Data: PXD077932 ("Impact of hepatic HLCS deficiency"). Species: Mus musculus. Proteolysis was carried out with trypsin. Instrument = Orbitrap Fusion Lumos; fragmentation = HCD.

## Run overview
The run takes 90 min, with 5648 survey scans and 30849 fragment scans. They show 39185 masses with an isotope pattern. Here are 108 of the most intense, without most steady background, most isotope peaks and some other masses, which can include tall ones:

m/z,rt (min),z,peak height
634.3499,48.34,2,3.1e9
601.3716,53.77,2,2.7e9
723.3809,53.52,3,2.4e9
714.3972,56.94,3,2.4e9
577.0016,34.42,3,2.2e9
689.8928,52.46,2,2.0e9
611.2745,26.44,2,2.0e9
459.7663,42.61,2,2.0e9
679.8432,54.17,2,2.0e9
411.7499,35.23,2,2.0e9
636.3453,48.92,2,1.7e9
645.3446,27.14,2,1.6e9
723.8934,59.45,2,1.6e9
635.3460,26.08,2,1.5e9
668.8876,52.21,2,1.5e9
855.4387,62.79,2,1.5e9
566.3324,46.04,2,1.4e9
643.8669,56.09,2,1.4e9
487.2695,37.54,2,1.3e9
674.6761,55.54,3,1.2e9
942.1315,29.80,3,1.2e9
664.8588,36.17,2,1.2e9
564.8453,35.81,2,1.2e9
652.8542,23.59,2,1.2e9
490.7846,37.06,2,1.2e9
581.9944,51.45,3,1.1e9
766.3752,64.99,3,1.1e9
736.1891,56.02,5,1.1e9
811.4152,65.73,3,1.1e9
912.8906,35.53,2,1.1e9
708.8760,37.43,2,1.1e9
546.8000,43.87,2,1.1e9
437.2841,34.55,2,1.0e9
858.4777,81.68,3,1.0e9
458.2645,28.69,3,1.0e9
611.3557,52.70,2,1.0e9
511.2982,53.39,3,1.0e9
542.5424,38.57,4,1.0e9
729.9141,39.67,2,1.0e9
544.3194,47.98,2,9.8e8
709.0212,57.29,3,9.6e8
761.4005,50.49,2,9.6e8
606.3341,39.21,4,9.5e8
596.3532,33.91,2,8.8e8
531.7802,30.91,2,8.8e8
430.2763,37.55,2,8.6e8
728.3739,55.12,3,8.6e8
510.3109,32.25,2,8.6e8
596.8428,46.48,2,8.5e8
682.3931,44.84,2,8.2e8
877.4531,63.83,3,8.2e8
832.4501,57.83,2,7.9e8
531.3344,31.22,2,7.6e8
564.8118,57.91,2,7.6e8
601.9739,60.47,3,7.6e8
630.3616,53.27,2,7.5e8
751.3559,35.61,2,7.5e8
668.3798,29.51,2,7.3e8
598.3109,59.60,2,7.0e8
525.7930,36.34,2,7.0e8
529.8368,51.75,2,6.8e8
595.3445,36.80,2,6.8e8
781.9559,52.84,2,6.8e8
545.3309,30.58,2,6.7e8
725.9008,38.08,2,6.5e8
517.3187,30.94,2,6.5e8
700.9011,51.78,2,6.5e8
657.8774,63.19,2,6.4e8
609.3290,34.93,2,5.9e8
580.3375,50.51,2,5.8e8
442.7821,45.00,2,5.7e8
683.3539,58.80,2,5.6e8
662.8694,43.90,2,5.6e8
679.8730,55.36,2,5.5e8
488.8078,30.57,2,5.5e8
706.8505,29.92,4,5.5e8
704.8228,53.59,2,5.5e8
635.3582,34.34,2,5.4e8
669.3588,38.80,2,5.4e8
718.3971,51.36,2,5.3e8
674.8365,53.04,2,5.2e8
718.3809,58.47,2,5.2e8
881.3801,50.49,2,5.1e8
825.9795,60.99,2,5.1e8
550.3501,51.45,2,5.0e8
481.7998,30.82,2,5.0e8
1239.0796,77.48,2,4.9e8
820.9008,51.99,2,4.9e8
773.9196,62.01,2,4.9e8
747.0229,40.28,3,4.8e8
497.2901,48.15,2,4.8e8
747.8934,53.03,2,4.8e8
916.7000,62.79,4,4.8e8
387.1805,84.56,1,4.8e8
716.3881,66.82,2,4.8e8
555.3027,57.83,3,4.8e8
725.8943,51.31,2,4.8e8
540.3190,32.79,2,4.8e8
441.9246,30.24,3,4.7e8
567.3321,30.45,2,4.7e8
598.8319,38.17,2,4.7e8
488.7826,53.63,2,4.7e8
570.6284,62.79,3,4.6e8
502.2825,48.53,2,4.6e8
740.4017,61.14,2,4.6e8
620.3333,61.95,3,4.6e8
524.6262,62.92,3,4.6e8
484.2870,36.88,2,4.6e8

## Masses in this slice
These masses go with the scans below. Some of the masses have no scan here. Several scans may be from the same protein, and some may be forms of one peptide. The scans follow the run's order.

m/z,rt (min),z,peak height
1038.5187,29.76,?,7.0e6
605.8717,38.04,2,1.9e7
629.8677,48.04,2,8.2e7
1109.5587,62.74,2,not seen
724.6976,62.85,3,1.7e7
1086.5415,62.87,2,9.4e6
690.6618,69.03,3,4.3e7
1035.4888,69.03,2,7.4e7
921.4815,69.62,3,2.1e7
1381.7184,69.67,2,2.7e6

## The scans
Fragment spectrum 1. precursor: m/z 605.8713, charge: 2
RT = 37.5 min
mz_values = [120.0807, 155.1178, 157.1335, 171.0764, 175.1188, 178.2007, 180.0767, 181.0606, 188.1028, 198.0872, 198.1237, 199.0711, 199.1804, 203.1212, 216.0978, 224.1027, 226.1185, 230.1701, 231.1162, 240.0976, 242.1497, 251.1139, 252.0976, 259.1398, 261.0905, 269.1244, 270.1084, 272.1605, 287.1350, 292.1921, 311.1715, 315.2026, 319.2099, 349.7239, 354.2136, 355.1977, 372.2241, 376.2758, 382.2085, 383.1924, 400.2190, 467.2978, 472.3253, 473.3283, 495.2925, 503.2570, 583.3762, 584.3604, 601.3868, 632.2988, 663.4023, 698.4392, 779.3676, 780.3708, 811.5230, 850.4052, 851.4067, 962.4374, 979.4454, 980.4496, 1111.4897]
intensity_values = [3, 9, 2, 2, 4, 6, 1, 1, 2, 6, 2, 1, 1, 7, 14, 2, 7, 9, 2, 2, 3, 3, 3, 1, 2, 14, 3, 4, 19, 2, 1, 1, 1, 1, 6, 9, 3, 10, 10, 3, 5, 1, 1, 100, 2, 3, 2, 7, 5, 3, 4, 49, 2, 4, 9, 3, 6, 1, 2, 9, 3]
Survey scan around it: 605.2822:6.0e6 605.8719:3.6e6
Fragment ions:
- y1 +K[+229.1629], 376.2758
- y2 +P, 473.3283
- y3 +Q, 601.3868
- y4 +P, 698.4392
- y4^2+, 349.7239
- y5 +L, 811.5230
- b2 +QS, 216.0978
- b3 +A, 287.1350
- b4 +I, 400.2190
- y3-18, 583.3762
- y3-17, 584.3604
- b2-18, 198.0872
- b2-17, 199.0711
- b3-18, 269.1244
- b3-17, 270.1084
- b4-18, 382.2085
- b4-17, 383.1924
- b5-18, 495.2925
- a2, 188.1028
- a3, 259.1398
- a4, 372.2241
- PQ-28 internal, 198.1237
- PQ internal, 226.1185
- SAI internal, 272.1605
- intact tag, 230.1701
Candidate: QSAILPQPK[+229.1629] (confidence 0.99)

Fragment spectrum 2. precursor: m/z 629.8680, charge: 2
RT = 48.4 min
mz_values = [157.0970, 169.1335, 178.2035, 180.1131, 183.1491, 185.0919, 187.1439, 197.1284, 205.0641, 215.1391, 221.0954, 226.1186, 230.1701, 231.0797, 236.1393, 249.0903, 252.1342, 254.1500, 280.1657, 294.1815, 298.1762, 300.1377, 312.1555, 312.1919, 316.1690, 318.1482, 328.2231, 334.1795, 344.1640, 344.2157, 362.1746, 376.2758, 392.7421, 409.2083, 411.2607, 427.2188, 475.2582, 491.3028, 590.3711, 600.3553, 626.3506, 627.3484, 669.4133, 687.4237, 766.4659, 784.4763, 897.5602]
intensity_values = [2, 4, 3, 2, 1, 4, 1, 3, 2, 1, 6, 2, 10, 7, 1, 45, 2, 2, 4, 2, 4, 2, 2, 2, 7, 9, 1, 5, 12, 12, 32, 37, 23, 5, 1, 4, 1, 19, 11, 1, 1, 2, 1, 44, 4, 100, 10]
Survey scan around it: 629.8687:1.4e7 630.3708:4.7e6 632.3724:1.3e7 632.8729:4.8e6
Fragment ions:
- y1 +K[+229.1629], 376.2758
- y2 +D, 491.3028
- y3 +V, 590.3711
- y4 +P, 687.4237
- y4^2+, 344.2157
- y5 +P, 784.4763
- y5^2+, 392.7421
- y6 +L, 897.5602
- b2 +M[+15.9949]T, 249.0903
- b3 +I, 362.1746
- b4 +L, 475.2582
- y4-18, 669.4133
- y5-18, 766.4659
- b2-64, 185.0919
- b2-18, 231.0797
- b3-64, 298.1762
- b3-18, 344.1640
- b4-64, 411.2607
- a2, 221.0954
- a3, 334.1795
- PV-28 internal, 169.1335
- TI-28 internal, 187.1439
- PV internal, 197.1284
- TI internal, 215.1391
- PPV internal, 294.1815
- PVD internal, 312.1555
- TIL internal, 328.2231
- PPVD internal, 409.2083
- intact tag, 230.1701
Candidate: M[+15.9949]TILPPVDK[+229.1629] (confidence 0.99)

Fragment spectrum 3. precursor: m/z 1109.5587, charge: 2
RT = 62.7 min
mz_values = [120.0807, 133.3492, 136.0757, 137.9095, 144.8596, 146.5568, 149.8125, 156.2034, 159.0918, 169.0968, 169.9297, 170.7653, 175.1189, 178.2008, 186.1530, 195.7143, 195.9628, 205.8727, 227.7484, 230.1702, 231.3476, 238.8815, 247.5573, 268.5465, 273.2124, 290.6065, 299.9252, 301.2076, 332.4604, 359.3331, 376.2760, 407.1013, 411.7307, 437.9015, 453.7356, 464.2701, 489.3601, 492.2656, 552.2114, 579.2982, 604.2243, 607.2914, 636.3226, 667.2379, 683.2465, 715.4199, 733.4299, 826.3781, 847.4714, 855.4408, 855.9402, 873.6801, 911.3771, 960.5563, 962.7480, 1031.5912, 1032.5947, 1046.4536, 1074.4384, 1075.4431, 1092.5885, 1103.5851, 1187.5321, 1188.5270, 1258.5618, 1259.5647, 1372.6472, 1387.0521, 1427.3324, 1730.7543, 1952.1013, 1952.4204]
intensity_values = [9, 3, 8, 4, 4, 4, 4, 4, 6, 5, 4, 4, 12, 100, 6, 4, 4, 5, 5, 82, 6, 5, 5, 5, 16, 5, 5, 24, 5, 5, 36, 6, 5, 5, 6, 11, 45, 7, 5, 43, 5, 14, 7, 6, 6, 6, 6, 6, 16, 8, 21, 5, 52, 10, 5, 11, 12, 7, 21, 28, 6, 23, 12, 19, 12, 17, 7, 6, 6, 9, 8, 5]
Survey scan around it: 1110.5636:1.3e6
Fragment ions:
- y1 +K[+229.1629], 376.2760
- y2 +L, 489.3601
- y4 +ED, 733.4299
- y5 +N, 847.4714
- y6 +L, 960.5563
- y7 +A, 1031.5912
- b1 +[+229.1629]-A, 301.2076
- b2 +Y, 464.2701
- b3 +D, 579.2982
- b4 +G, 636.3226
- b6 +C[+57.0215]D, 911.3771
- b7 +Y, 1074.4384
- b8 +I, 1187.5321
- b9 +A, 1258.5618
- y4-18, 715.4199
- a1, 273.2124
- C[+57.0215]DYI internal, 552.2114
- imm(Y), 136.0757
- intact tag, 230.1702
- y7 isotope, 1032.5947
- b7 isotope, 1075.4431
- b9 isotope, 1259.5647
Candidate: [+229.1629]-AYDGC[+57.0215]DYIALNEDLK[+229.1629] (confidence 0.99)

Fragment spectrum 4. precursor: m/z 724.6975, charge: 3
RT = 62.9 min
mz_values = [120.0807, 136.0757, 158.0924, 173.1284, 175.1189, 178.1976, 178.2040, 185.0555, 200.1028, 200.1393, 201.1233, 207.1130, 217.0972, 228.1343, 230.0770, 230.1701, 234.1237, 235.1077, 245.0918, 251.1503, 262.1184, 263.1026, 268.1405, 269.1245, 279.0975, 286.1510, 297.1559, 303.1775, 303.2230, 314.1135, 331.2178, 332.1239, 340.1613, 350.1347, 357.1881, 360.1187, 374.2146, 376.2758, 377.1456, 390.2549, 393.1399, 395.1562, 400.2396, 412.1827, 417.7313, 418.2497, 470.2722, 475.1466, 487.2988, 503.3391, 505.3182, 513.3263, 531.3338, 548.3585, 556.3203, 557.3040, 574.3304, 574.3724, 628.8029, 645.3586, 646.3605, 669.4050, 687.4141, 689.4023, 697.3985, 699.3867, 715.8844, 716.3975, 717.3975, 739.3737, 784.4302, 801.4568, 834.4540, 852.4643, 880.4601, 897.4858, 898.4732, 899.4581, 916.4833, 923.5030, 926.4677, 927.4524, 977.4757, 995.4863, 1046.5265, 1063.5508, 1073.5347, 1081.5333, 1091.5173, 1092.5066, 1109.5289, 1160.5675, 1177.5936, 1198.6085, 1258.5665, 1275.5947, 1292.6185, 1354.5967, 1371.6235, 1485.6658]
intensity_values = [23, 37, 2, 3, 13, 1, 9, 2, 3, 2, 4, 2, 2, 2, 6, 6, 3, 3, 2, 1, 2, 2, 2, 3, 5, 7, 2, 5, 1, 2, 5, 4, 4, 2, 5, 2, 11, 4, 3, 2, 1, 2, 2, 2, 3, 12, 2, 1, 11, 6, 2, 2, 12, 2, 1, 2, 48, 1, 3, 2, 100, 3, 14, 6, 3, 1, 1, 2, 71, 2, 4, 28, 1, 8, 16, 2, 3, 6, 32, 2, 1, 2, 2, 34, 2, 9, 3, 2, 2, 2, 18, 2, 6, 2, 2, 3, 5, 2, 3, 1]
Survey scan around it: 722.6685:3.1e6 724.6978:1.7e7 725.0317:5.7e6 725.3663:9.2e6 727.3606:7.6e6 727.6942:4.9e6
Fragment ions:
- y1 +R, 175.1189
- y2 +Q, 303.1775
- y3 +A, 374.2146
- y4 +L, 487.2988
- y5 +S, 574.3304
- y6 +I, 687.4141
- y7 +N, 801.4568
- y8 +D, 916.4833
- y9 +F, 1063.5508
- y10 +N, 1177.5936
- y11 +D, 1292.6185
- b1 +[+229.1629]-T, 331.2178
- b2 +S, 418.2497
- b3 +I, 531.3338
- b4 +D, 646.3605
- b5 +A, 717.3975
- b6 +Y, 880.4601
- b7 +D, 995.4863
- b8 +N, 1109.5289
- b10 +FD, 1371.6235
- b11 +N, 1485.6658
- y1-17, 158.0924
- y2-17, 286.1510
- y3-17, 357.1881
- y4-17, 470.2722
- y5-18, 556.3203
- y5-17, 557.3040
- y6-18, 669.4050
- y7-17, 784.4302
- y8-18, 898.4732
- y8-17, 899.4581
- y9-17, 1046.5265
- y10-17, 1160.5675
- y11-17, 1275.5947
- b2-18, 400.2396
- b3-18, 513.3263
- b5-18, 699.3867
- b7-18, 977.4757
- b8-18, 1091.5173
- b8-17, 1092.5066
- b10-17, 1354.5967
- a1, 303.2230
- a2, 390.2549
- a3, 503.3391
- a5, 689.4023
- a6, 852.4643
- a8, 1081.5333
- SI-28 internal, 173.1284
- AQ internal, 200.1028
- NI-28 internal, 200.1393
- SI internal, 201.1233
- AY-28 internal, 207.1130
- NI internal, 228.1343
- DN internal, 230.0770
- NF-28 internal, 234.1237
- AY internal, 235.1077
- NF internal, 262.1184
- FD internal, 263.1026
- YD internal, 279.0975
- DAY internal, 350.1347
- DNF internal, 377.1456
- YDN internal, 393.1399
- imm(F), 120.0807
- imm(Y), 136.0757
- intact tag, 230.1701
Candidate: [+229.1629]-TSIDAYDNFDNISLAQR (confidence 0.99)

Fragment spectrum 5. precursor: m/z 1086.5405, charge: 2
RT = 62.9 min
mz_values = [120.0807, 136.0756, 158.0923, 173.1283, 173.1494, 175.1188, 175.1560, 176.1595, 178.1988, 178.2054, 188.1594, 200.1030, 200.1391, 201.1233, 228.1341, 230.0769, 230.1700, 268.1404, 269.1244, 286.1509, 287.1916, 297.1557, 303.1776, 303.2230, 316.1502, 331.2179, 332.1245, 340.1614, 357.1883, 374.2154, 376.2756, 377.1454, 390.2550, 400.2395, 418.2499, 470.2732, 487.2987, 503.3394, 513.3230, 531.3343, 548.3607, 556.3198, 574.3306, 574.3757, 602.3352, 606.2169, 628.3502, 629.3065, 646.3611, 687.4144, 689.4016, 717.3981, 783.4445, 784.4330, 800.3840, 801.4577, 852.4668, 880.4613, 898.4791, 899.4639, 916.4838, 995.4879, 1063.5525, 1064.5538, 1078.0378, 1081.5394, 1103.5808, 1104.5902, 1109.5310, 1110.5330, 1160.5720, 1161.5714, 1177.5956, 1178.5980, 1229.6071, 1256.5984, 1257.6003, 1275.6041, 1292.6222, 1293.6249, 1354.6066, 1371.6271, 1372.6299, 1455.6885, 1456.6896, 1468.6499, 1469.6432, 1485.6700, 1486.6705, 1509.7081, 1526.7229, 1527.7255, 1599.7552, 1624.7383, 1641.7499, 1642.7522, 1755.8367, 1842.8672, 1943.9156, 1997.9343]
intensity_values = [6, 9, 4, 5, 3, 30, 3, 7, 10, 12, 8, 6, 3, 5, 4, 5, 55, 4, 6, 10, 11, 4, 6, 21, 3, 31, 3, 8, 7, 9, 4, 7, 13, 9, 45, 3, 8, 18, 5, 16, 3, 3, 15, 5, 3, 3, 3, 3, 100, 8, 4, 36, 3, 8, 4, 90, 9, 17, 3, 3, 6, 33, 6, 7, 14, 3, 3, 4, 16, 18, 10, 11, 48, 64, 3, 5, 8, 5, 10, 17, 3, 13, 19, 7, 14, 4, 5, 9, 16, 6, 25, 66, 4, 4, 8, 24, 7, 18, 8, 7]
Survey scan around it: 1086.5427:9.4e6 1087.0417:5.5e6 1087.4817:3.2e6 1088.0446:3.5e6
The same neutral mass as scan 4, at another charge and at about the same time. Recurring here: that scan's y4, y5, y6, y7, y8, y9, y10 and y11.
Fragment ions:
- y1 +R, 175.1188
- y2 +Q, 303.1776
- y3 +A, 374.2154
- y4 +L, 487.2987
- y5 +S, 574.3306
- y6 +I, 687.4144
- y7 +N, 801.4577
- y8 +D, 916.4838
- y9 +F, 1063.5525
- y10 +N, 1177.5956
- y11 +D, 1292.6222
- y12 +Y, 1455.6885
- y13 +A, 1526.7229
- y14 +D, 1641.7499
- b1 +[+229.1629]-T, 331.2179
- b2 +S, 418.2499
- b3 +I, 531.3343
- b4 +D, 646.3611
- b5 +A, 717.3981
- b6 +Y, 880.4613
- b7 +D, 995.4879
- b8 +N, 1109.5310
- b9 +F, 1256.5984
- b10 +D, 1371.6271
- b11 +N, 1485.6700
- y1-17, 158.0923
- y2-17, 286.1509
- y3-17, 357.1883
- y4-17, 470.2732
- y5-18, 556.3198
- y7-18, 783.4445
- y7-17, 784.4330
- y8-18, 898.4791
- y8-17, 899.4639
- y10-17, 1160.5720
- y11-17, 1275.6041
- y13-17, 1509.7081
- b2-18, 400.2395
- b3-18, 513.3230
- b4-18, 628.3502
- b10-17, 1354.6066
- b11-17, 1468.6499
- a1, 303.2230
- a2, 390.2550
- a3, 503.3394
- a5, 689.4016
- a6, 852.4668
- a8, 1081.5394
- p-17^2+, 1078.0378
- SI-28 internal, 173.1283
- AQ internal, 200.1030
- NI-28 internal, 200.1391
- SI internal, 201.1233
- NI internal, 228.1341
- DN internal, 230.0769
- SID internal, 316.1502
- DNF internal, 377.1454
- imm(F), 120.0807
- imm(Y), 136.0756
- intact tag, 230.1700
- y9 isotope, 1064.5538
- b8 isotope, 1110.5330
- y10-17 isotope, 1161.5714
- y10 isotope, 1178.5980
- b10 isotope, 1372.6299
- b11-17 isotope, 1469.6432
- b11 isotope, 1486.6705
Candidate: [+229.1629]-TSIDAYDNFDNISLAQR (confidence 0.99)

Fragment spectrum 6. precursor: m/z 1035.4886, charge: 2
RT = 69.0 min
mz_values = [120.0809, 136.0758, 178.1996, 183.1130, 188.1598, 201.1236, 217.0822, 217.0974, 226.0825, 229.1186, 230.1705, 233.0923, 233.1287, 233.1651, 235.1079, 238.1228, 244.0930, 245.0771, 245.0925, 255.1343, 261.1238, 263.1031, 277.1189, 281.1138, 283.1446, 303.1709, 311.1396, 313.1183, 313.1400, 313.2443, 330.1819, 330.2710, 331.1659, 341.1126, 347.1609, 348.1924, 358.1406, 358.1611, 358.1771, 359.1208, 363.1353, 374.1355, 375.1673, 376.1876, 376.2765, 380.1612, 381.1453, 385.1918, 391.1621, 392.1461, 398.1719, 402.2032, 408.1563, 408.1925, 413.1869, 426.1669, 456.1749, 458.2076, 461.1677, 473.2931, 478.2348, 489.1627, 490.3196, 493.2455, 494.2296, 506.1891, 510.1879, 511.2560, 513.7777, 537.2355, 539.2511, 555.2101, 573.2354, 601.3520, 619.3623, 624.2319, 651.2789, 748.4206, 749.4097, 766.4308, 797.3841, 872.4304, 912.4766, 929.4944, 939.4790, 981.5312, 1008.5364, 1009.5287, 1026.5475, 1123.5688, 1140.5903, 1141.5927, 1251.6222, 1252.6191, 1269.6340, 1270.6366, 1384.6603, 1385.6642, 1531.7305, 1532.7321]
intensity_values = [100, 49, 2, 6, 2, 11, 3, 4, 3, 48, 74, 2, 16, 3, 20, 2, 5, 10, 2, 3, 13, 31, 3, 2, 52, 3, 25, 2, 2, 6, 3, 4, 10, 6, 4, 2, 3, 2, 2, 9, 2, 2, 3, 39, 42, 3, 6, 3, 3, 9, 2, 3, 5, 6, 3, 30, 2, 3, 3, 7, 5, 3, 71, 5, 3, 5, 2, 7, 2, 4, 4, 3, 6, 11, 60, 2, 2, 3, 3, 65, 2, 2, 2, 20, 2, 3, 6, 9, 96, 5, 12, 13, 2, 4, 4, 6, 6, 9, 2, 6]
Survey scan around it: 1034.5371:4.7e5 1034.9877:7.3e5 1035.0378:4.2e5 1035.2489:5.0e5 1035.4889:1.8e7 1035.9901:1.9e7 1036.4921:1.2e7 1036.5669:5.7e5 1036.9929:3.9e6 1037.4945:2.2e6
Fragment ions:
- y1 +K[+229.1629], 376.2765
- y2 +N, 490.3196
- y3 +E, 619.3623
- y4 +F, 766.4308
- y5 +Y, 929.4944
- y6 +P, 1026.5475
- y7 +N, 1140.5903
- y8 +E, 1269.6340
- y9 +D, 1384.6603
- y10 +F, 1531.7305
- b2 +ID, 229.1186
- b3 +F, 376.1876
- b4 +Y, 539.2511
- y2-17, 473.2931
- y3-18, 601.3520
- y4-18, 748.4206
- y4-17, 749.4097
- y5-17, 912.4766
- y6-18, 1008.5364
- y6-17, 1009.5287
- y7-17, 1123.5688
- y8-18, 1251.6222
- b3-18, 358.1771
- a2, 201.1236
- a3, 348.1924
- a4, 511.2560
- DE-28 internal, 217.0822
- EN-18 internal, 226.0825
- PY-28 internal, 233.1287
- DF-28 internal, 235.1079
- EN internal, 244.0930
- DE internal, 245.0771
- PY internal, 261.1238
- DF internal, 263.1031
- FE internal, 277.1189
- FY-28 internal, 283.1446
- FY internal, 311.1396
- DEN-18 internal, 341.1126
- DEN internal, 359.1208
- FDE-18 internal, 374.1355
- NPY internal, 375.1673
- FEN internal, 391.1621
- FDE internal, 392.1461
- PYF internal, 408.1925
- DFY internal, 426.1669
- DENP internal, 456.1749
- FYF internal, 458.2076
- FDEN internal, 506.1891
- PYFE internal, 537.2355
- YFDE internal, 555.2101
- DFYF internal, 573.2354
- PYFEN internal, 651.2789
- imm(F), 120.0809
- imm(Y), 136.0758
- intact tag, 230.1705
- y7 isotope, 1141.5927
- y8 isotope, 1270.6366
- y9 isotope, 1385.6642
Candidate: IDFYFDENPYFENK[+229.1629] (confidence 0.99)

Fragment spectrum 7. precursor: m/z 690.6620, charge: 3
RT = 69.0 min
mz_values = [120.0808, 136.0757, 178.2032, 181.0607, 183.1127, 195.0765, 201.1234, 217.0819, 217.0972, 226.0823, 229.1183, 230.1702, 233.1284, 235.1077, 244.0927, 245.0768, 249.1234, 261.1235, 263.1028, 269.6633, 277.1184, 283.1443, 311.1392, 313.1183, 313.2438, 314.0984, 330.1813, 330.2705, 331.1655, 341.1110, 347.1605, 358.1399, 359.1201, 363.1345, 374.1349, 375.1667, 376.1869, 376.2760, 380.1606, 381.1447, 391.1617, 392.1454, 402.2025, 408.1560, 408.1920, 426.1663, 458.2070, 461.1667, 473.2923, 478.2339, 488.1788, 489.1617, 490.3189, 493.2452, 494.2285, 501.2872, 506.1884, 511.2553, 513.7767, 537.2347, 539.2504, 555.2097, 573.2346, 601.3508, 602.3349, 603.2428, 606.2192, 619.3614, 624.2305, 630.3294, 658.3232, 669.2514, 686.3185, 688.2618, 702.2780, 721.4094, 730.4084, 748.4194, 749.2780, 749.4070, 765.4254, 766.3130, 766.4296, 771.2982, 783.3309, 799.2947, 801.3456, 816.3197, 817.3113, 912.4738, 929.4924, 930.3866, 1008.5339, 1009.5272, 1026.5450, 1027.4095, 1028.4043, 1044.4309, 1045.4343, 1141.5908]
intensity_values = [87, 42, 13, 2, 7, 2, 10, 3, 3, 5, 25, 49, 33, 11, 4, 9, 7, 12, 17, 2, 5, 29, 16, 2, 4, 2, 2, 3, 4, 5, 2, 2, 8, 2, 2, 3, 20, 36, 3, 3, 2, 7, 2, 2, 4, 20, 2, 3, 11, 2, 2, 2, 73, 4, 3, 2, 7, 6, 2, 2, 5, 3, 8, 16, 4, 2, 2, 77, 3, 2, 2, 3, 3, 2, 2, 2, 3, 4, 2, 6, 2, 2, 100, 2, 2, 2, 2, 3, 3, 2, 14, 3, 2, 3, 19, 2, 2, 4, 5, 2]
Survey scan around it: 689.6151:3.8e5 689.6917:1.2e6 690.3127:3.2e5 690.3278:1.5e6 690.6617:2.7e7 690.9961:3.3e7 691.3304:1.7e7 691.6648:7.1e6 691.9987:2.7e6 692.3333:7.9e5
Same neutral mass as scan 6, in a different charge state and at about the same time. Shared peaks include scan 6's b3, b4, y1, y2, y3, y4, y5 and y6.
Fragment ions:
- y1 +K[+229.1629], 376.2760
- y2 +N, 490.3189
- y3 +E, 619.3614
- y4 +F, 766.4296
- y5 +Y, 929.4924
- y6 +P, 1026.5450
- y6^2+, 513.7767
- b2 +ID, 229.1183
- b3 +F, 376.1869
- b4 +Y, 539.2504
- b5 +F, 686.3185
- b6 +D, 801.3456
- b7 +E, 930.3866
- b8 +N, 1044.4309
- y2-17, 473.2923
- y3-18, 601.3508
- y3-17, 602.3349
- y4-18, 748.4194
- y4-17, 749.4070
- y5-17, 912.4738
- y6-18, 1008.5339
- y6-17, 1009.5272
- b6-18, 783.3309
- b8-17, 1027.4095
- a2, 201.1234
- a4, 511.2553
- a5, 658.3232
- DE-28 internal, 217.0819
- EN-18 internal, 226.0823
- PY-28 internal, 233.1284
- DF-28 internal, 235.1077
- EN internal, 244.0927
- DE internal, 245.0768
- FE-28 internal, 249.1234
- PY internal, 261.1235
- DF internal, 263.1028
- FE internal, 277.1184
- FY-28 internal, 283.1443
- FY internal, 311.1392
- DEN-18 internal, 341.1110
- DEN internal, 359.1201
- FDE-18 internal, 374.1349
- NPY internal, 375.1667
- FEN internal, 391.1617
- FDE internal, 392.1454
- PYF internal, 408.1920
- DFY internal, 426.1663
- FYF internal, 458.2070
- FDEN internal, 506.1884
- PYFE internal, 537.2347
- YFDE internal, 555.2097
- DFYF internal, 573.2346
- imm(F), 120.0808
- imm(Y), 136.0757
- intact tag, 230.1702
- b8-17 isotope, 1028.4043
- b8 isotope, 1045.4343
Candidate: IDFYFDENPYFENK[+229.1629] (confidence 0.99)

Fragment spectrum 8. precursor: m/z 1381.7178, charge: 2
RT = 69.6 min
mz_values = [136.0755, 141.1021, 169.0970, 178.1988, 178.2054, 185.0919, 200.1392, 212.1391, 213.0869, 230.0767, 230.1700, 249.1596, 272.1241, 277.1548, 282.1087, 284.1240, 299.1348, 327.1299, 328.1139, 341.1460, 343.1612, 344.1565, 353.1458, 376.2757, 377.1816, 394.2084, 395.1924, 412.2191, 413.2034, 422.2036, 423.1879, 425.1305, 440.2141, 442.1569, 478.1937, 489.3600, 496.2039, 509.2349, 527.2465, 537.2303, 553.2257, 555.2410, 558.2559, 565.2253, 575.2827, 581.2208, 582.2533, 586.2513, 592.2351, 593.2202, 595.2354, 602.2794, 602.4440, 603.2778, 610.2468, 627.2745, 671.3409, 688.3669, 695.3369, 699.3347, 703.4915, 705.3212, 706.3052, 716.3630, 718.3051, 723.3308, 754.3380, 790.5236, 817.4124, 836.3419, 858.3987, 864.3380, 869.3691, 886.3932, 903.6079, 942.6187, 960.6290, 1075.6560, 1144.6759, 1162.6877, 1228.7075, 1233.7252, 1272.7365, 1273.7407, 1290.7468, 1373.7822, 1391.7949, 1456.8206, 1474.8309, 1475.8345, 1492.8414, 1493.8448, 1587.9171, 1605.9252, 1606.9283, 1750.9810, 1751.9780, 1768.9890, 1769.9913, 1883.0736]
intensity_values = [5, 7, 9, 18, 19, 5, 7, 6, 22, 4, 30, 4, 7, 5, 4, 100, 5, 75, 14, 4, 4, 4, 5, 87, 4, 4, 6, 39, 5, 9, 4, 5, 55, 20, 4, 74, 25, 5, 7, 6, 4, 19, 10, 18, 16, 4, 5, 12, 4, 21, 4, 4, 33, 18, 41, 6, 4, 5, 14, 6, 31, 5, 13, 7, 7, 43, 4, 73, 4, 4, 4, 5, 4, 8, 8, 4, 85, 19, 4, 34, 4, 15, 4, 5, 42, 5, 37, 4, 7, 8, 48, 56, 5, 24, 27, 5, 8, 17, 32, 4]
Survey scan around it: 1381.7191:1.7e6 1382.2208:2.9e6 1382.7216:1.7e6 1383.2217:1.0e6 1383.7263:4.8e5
Fragment ions:
- y1 +K[+229.1629], 376.2757
- y2 +L, 489.3600
- y3 +I, 602.4440
- y4 +T, 703.4915
- y5 +S, 790.5236
- y6 +I, 903.6079
- y7 +G, 960.6290
- y8 +D, 1075.6560
- y9 +S, 1162.6877
- y10 +A, 1233.7252
- y11 +G, 1290.7468
- y12 +T, 1391.7949
- y13 +T, 1492.8414
- y14 +L, 1605.9252
- y15 +Y, 1768.9890
- b3 +DGV, 272.1241
- b5 +PA, 440.2141
- b6 +D, 555.2410
- y7-18, 942.6187
- y9-18, 1144.6759
- y11-18, 1272.7365
- y12-18, 1373.7822
- y13-18, 1474.8309
- y14-18, 1587.9171
- y15-18, 1750.9810
- y15-17, 1751.9780
- b5-18, 422.2036
- b6-18, 537.2303
- b9-17, 864.3380
- a5, 412.2191
- a6, 527.2465
- PA-28 internal, 141.1021
- PA internal, 169.0970
- DP-28 internal, 185.0919
- DP internal, 213.0869
- DN internal, 230.0767
- IY-28 internal, 249.1596
- IY internal, 277.1548
- PAD internal, 284.1240
- PDN internal, 327.1299
- DPD internal, 328.1139
- DNI internal, 343.1612
- DPDN internal, 442.1569
- PADPD internal, 496.2039
- PDNIY internal, 603.2778
- PADPDN internal, 610.2468
- PDNIYL internal, 716.3630
- imm(Y), 136.0755
- intact tag, 230.1700
- y11-18 isotope, 1273.7407
- y13-18 isotope, 1475.8345
- y13 isotope, 1493.8448
- y14 isotope, 1606.9283
- y15 isotope, 1769.9913
Candidate: DGVPADPDNIYLTTGASDGISTILK[+229.1629] (confidence 0.99)

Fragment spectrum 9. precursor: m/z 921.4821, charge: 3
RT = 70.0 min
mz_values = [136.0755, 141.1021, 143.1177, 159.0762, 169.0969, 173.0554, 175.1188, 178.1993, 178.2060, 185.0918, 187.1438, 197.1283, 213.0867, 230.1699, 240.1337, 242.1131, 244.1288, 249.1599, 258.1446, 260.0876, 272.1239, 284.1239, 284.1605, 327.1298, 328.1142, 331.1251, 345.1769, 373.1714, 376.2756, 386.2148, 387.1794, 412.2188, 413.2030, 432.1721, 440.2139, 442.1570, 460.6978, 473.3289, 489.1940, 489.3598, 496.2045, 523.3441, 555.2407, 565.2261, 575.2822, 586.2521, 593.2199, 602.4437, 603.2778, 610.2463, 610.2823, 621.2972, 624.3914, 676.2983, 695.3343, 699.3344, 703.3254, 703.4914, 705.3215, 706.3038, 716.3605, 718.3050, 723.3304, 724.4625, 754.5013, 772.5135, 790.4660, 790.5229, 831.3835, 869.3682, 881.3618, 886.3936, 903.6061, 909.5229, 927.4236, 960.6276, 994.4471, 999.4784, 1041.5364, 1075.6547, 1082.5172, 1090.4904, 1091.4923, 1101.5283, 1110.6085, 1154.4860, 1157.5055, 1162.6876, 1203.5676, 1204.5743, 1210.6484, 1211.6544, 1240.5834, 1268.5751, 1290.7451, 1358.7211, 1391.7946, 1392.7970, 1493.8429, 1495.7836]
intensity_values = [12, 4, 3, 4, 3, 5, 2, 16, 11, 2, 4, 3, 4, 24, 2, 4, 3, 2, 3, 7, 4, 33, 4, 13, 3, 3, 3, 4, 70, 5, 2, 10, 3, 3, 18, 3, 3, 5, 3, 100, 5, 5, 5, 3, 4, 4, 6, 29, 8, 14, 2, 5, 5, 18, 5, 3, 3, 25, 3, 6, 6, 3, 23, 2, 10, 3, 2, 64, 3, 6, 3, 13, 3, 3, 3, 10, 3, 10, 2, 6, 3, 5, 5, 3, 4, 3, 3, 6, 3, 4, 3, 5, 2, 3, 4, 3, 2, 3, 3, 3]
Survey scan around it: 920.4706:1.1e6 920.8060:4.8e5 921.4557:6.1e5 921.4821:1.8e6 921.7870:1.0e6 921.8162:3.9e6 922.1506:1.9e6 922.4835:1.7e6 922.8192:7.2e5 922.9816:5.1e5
The same neutral mass as scan 8, at another charge and at about the same time. Recurring here: scan 8's y4, y5, y6, y7, y8, y9, y11 and y12.
Fragment ions:
- y1 +K[+229.1629], 376.2756
- y2 +L, 489.3598
- y3 +I, 602.4437
- y4 +T, 703.4914
- y5 +S, 790.5229
- y6 +I, 903.6061
- y7 +G, 960.6276
- y8 +D, 1075.6547
- y9 +S, 1162.6876
- y11 +GA, 1290.7451
- y12 +T, 1391.7946
- b2 +DG, 173.0554
- b3 +V, 272.1239
- b5 +PA, 440.2139
- b6 +D, 555.2407
- b9 +PDN, 881.3618
- b10 +I, 994.4471
- b11 +Y, 1157.5055
- y5-18, 772.5135
- a3, 244.1288
- a5, 412.2188
- PA-28 internal, 141.1021
- TG internal, 159.0762
- PA internal, 169.0969
- DP-28 internal, 185.0918
- VP internal, 197.1283
- DP internal, 213.0867
- GIS-18 internal, 240.1337
- GIS internal, 258.1446
- SDG internal, 260.0876
- PAD internal, 284.1239
- PDN internal, 327.1298
- DPD internal, 328.1142
- GASD internal, 331.1251
- SDGI internal, 373.1714
- DPDN internal, 442.1570
- PADPD internal, 496.2045
- PDNIY internal, 603.2778
- PADPDN internal, 610.2463
- PDNIYL internal, 716.3605
- imm(Y), 136.0755
- intact tag, 230.1699
- y12 isotope, 1392.7970
Candidate: DGVPADPDNIYLTTGASDGISTILK[+229.1629] (confidence 0.99)

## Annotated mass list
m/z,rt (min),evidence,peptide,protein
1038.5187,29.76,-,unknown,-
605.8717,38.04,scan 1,QSAILPQPK[+229.1629],Set
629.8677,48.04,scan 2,M[+15.9949]TILPPVDK[+229.1629],Gpt2
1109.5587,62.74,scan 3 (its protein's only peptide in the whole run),[+229.1629]-AYDGC[+57.0215]DYIALNEDLK[+229.1629],H2-K1 (or a close relative) (rests on one peptide)
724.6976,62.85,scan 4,[+229.1629]-TSIDAYDNFDNISLAQR,Cltc
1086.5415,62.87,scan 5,[+229.1629]-TSIDAYDNFDNISLAQR,Cltc
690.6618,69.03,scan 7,IDFYFDENPYFENK[+229.1629],Set
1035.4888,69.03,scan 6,IDFYFDENPYFENK[+229.1629],Set
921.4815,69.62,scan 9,DGVPADPDNIYLTTGASDGISTILK[+229.1629],Gpt2
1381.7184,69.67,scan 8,DGVPADPDNIYLTTGASDGISTILK[+229.1629],Gpt2

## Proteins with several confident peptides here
- Scans 1, 6 and 7: 2 peptides of Protein SET (Set, Q9EQU5). These scans cover residues 6-14 and 136-149 of its 289 residues.
- Scans 2, 8 and 9: 2 peptides of Alanine aminotransferase 2 (Gpt2, Q8BGT5). These scans cover residues 171-195 and 494-502 of its 522 residues.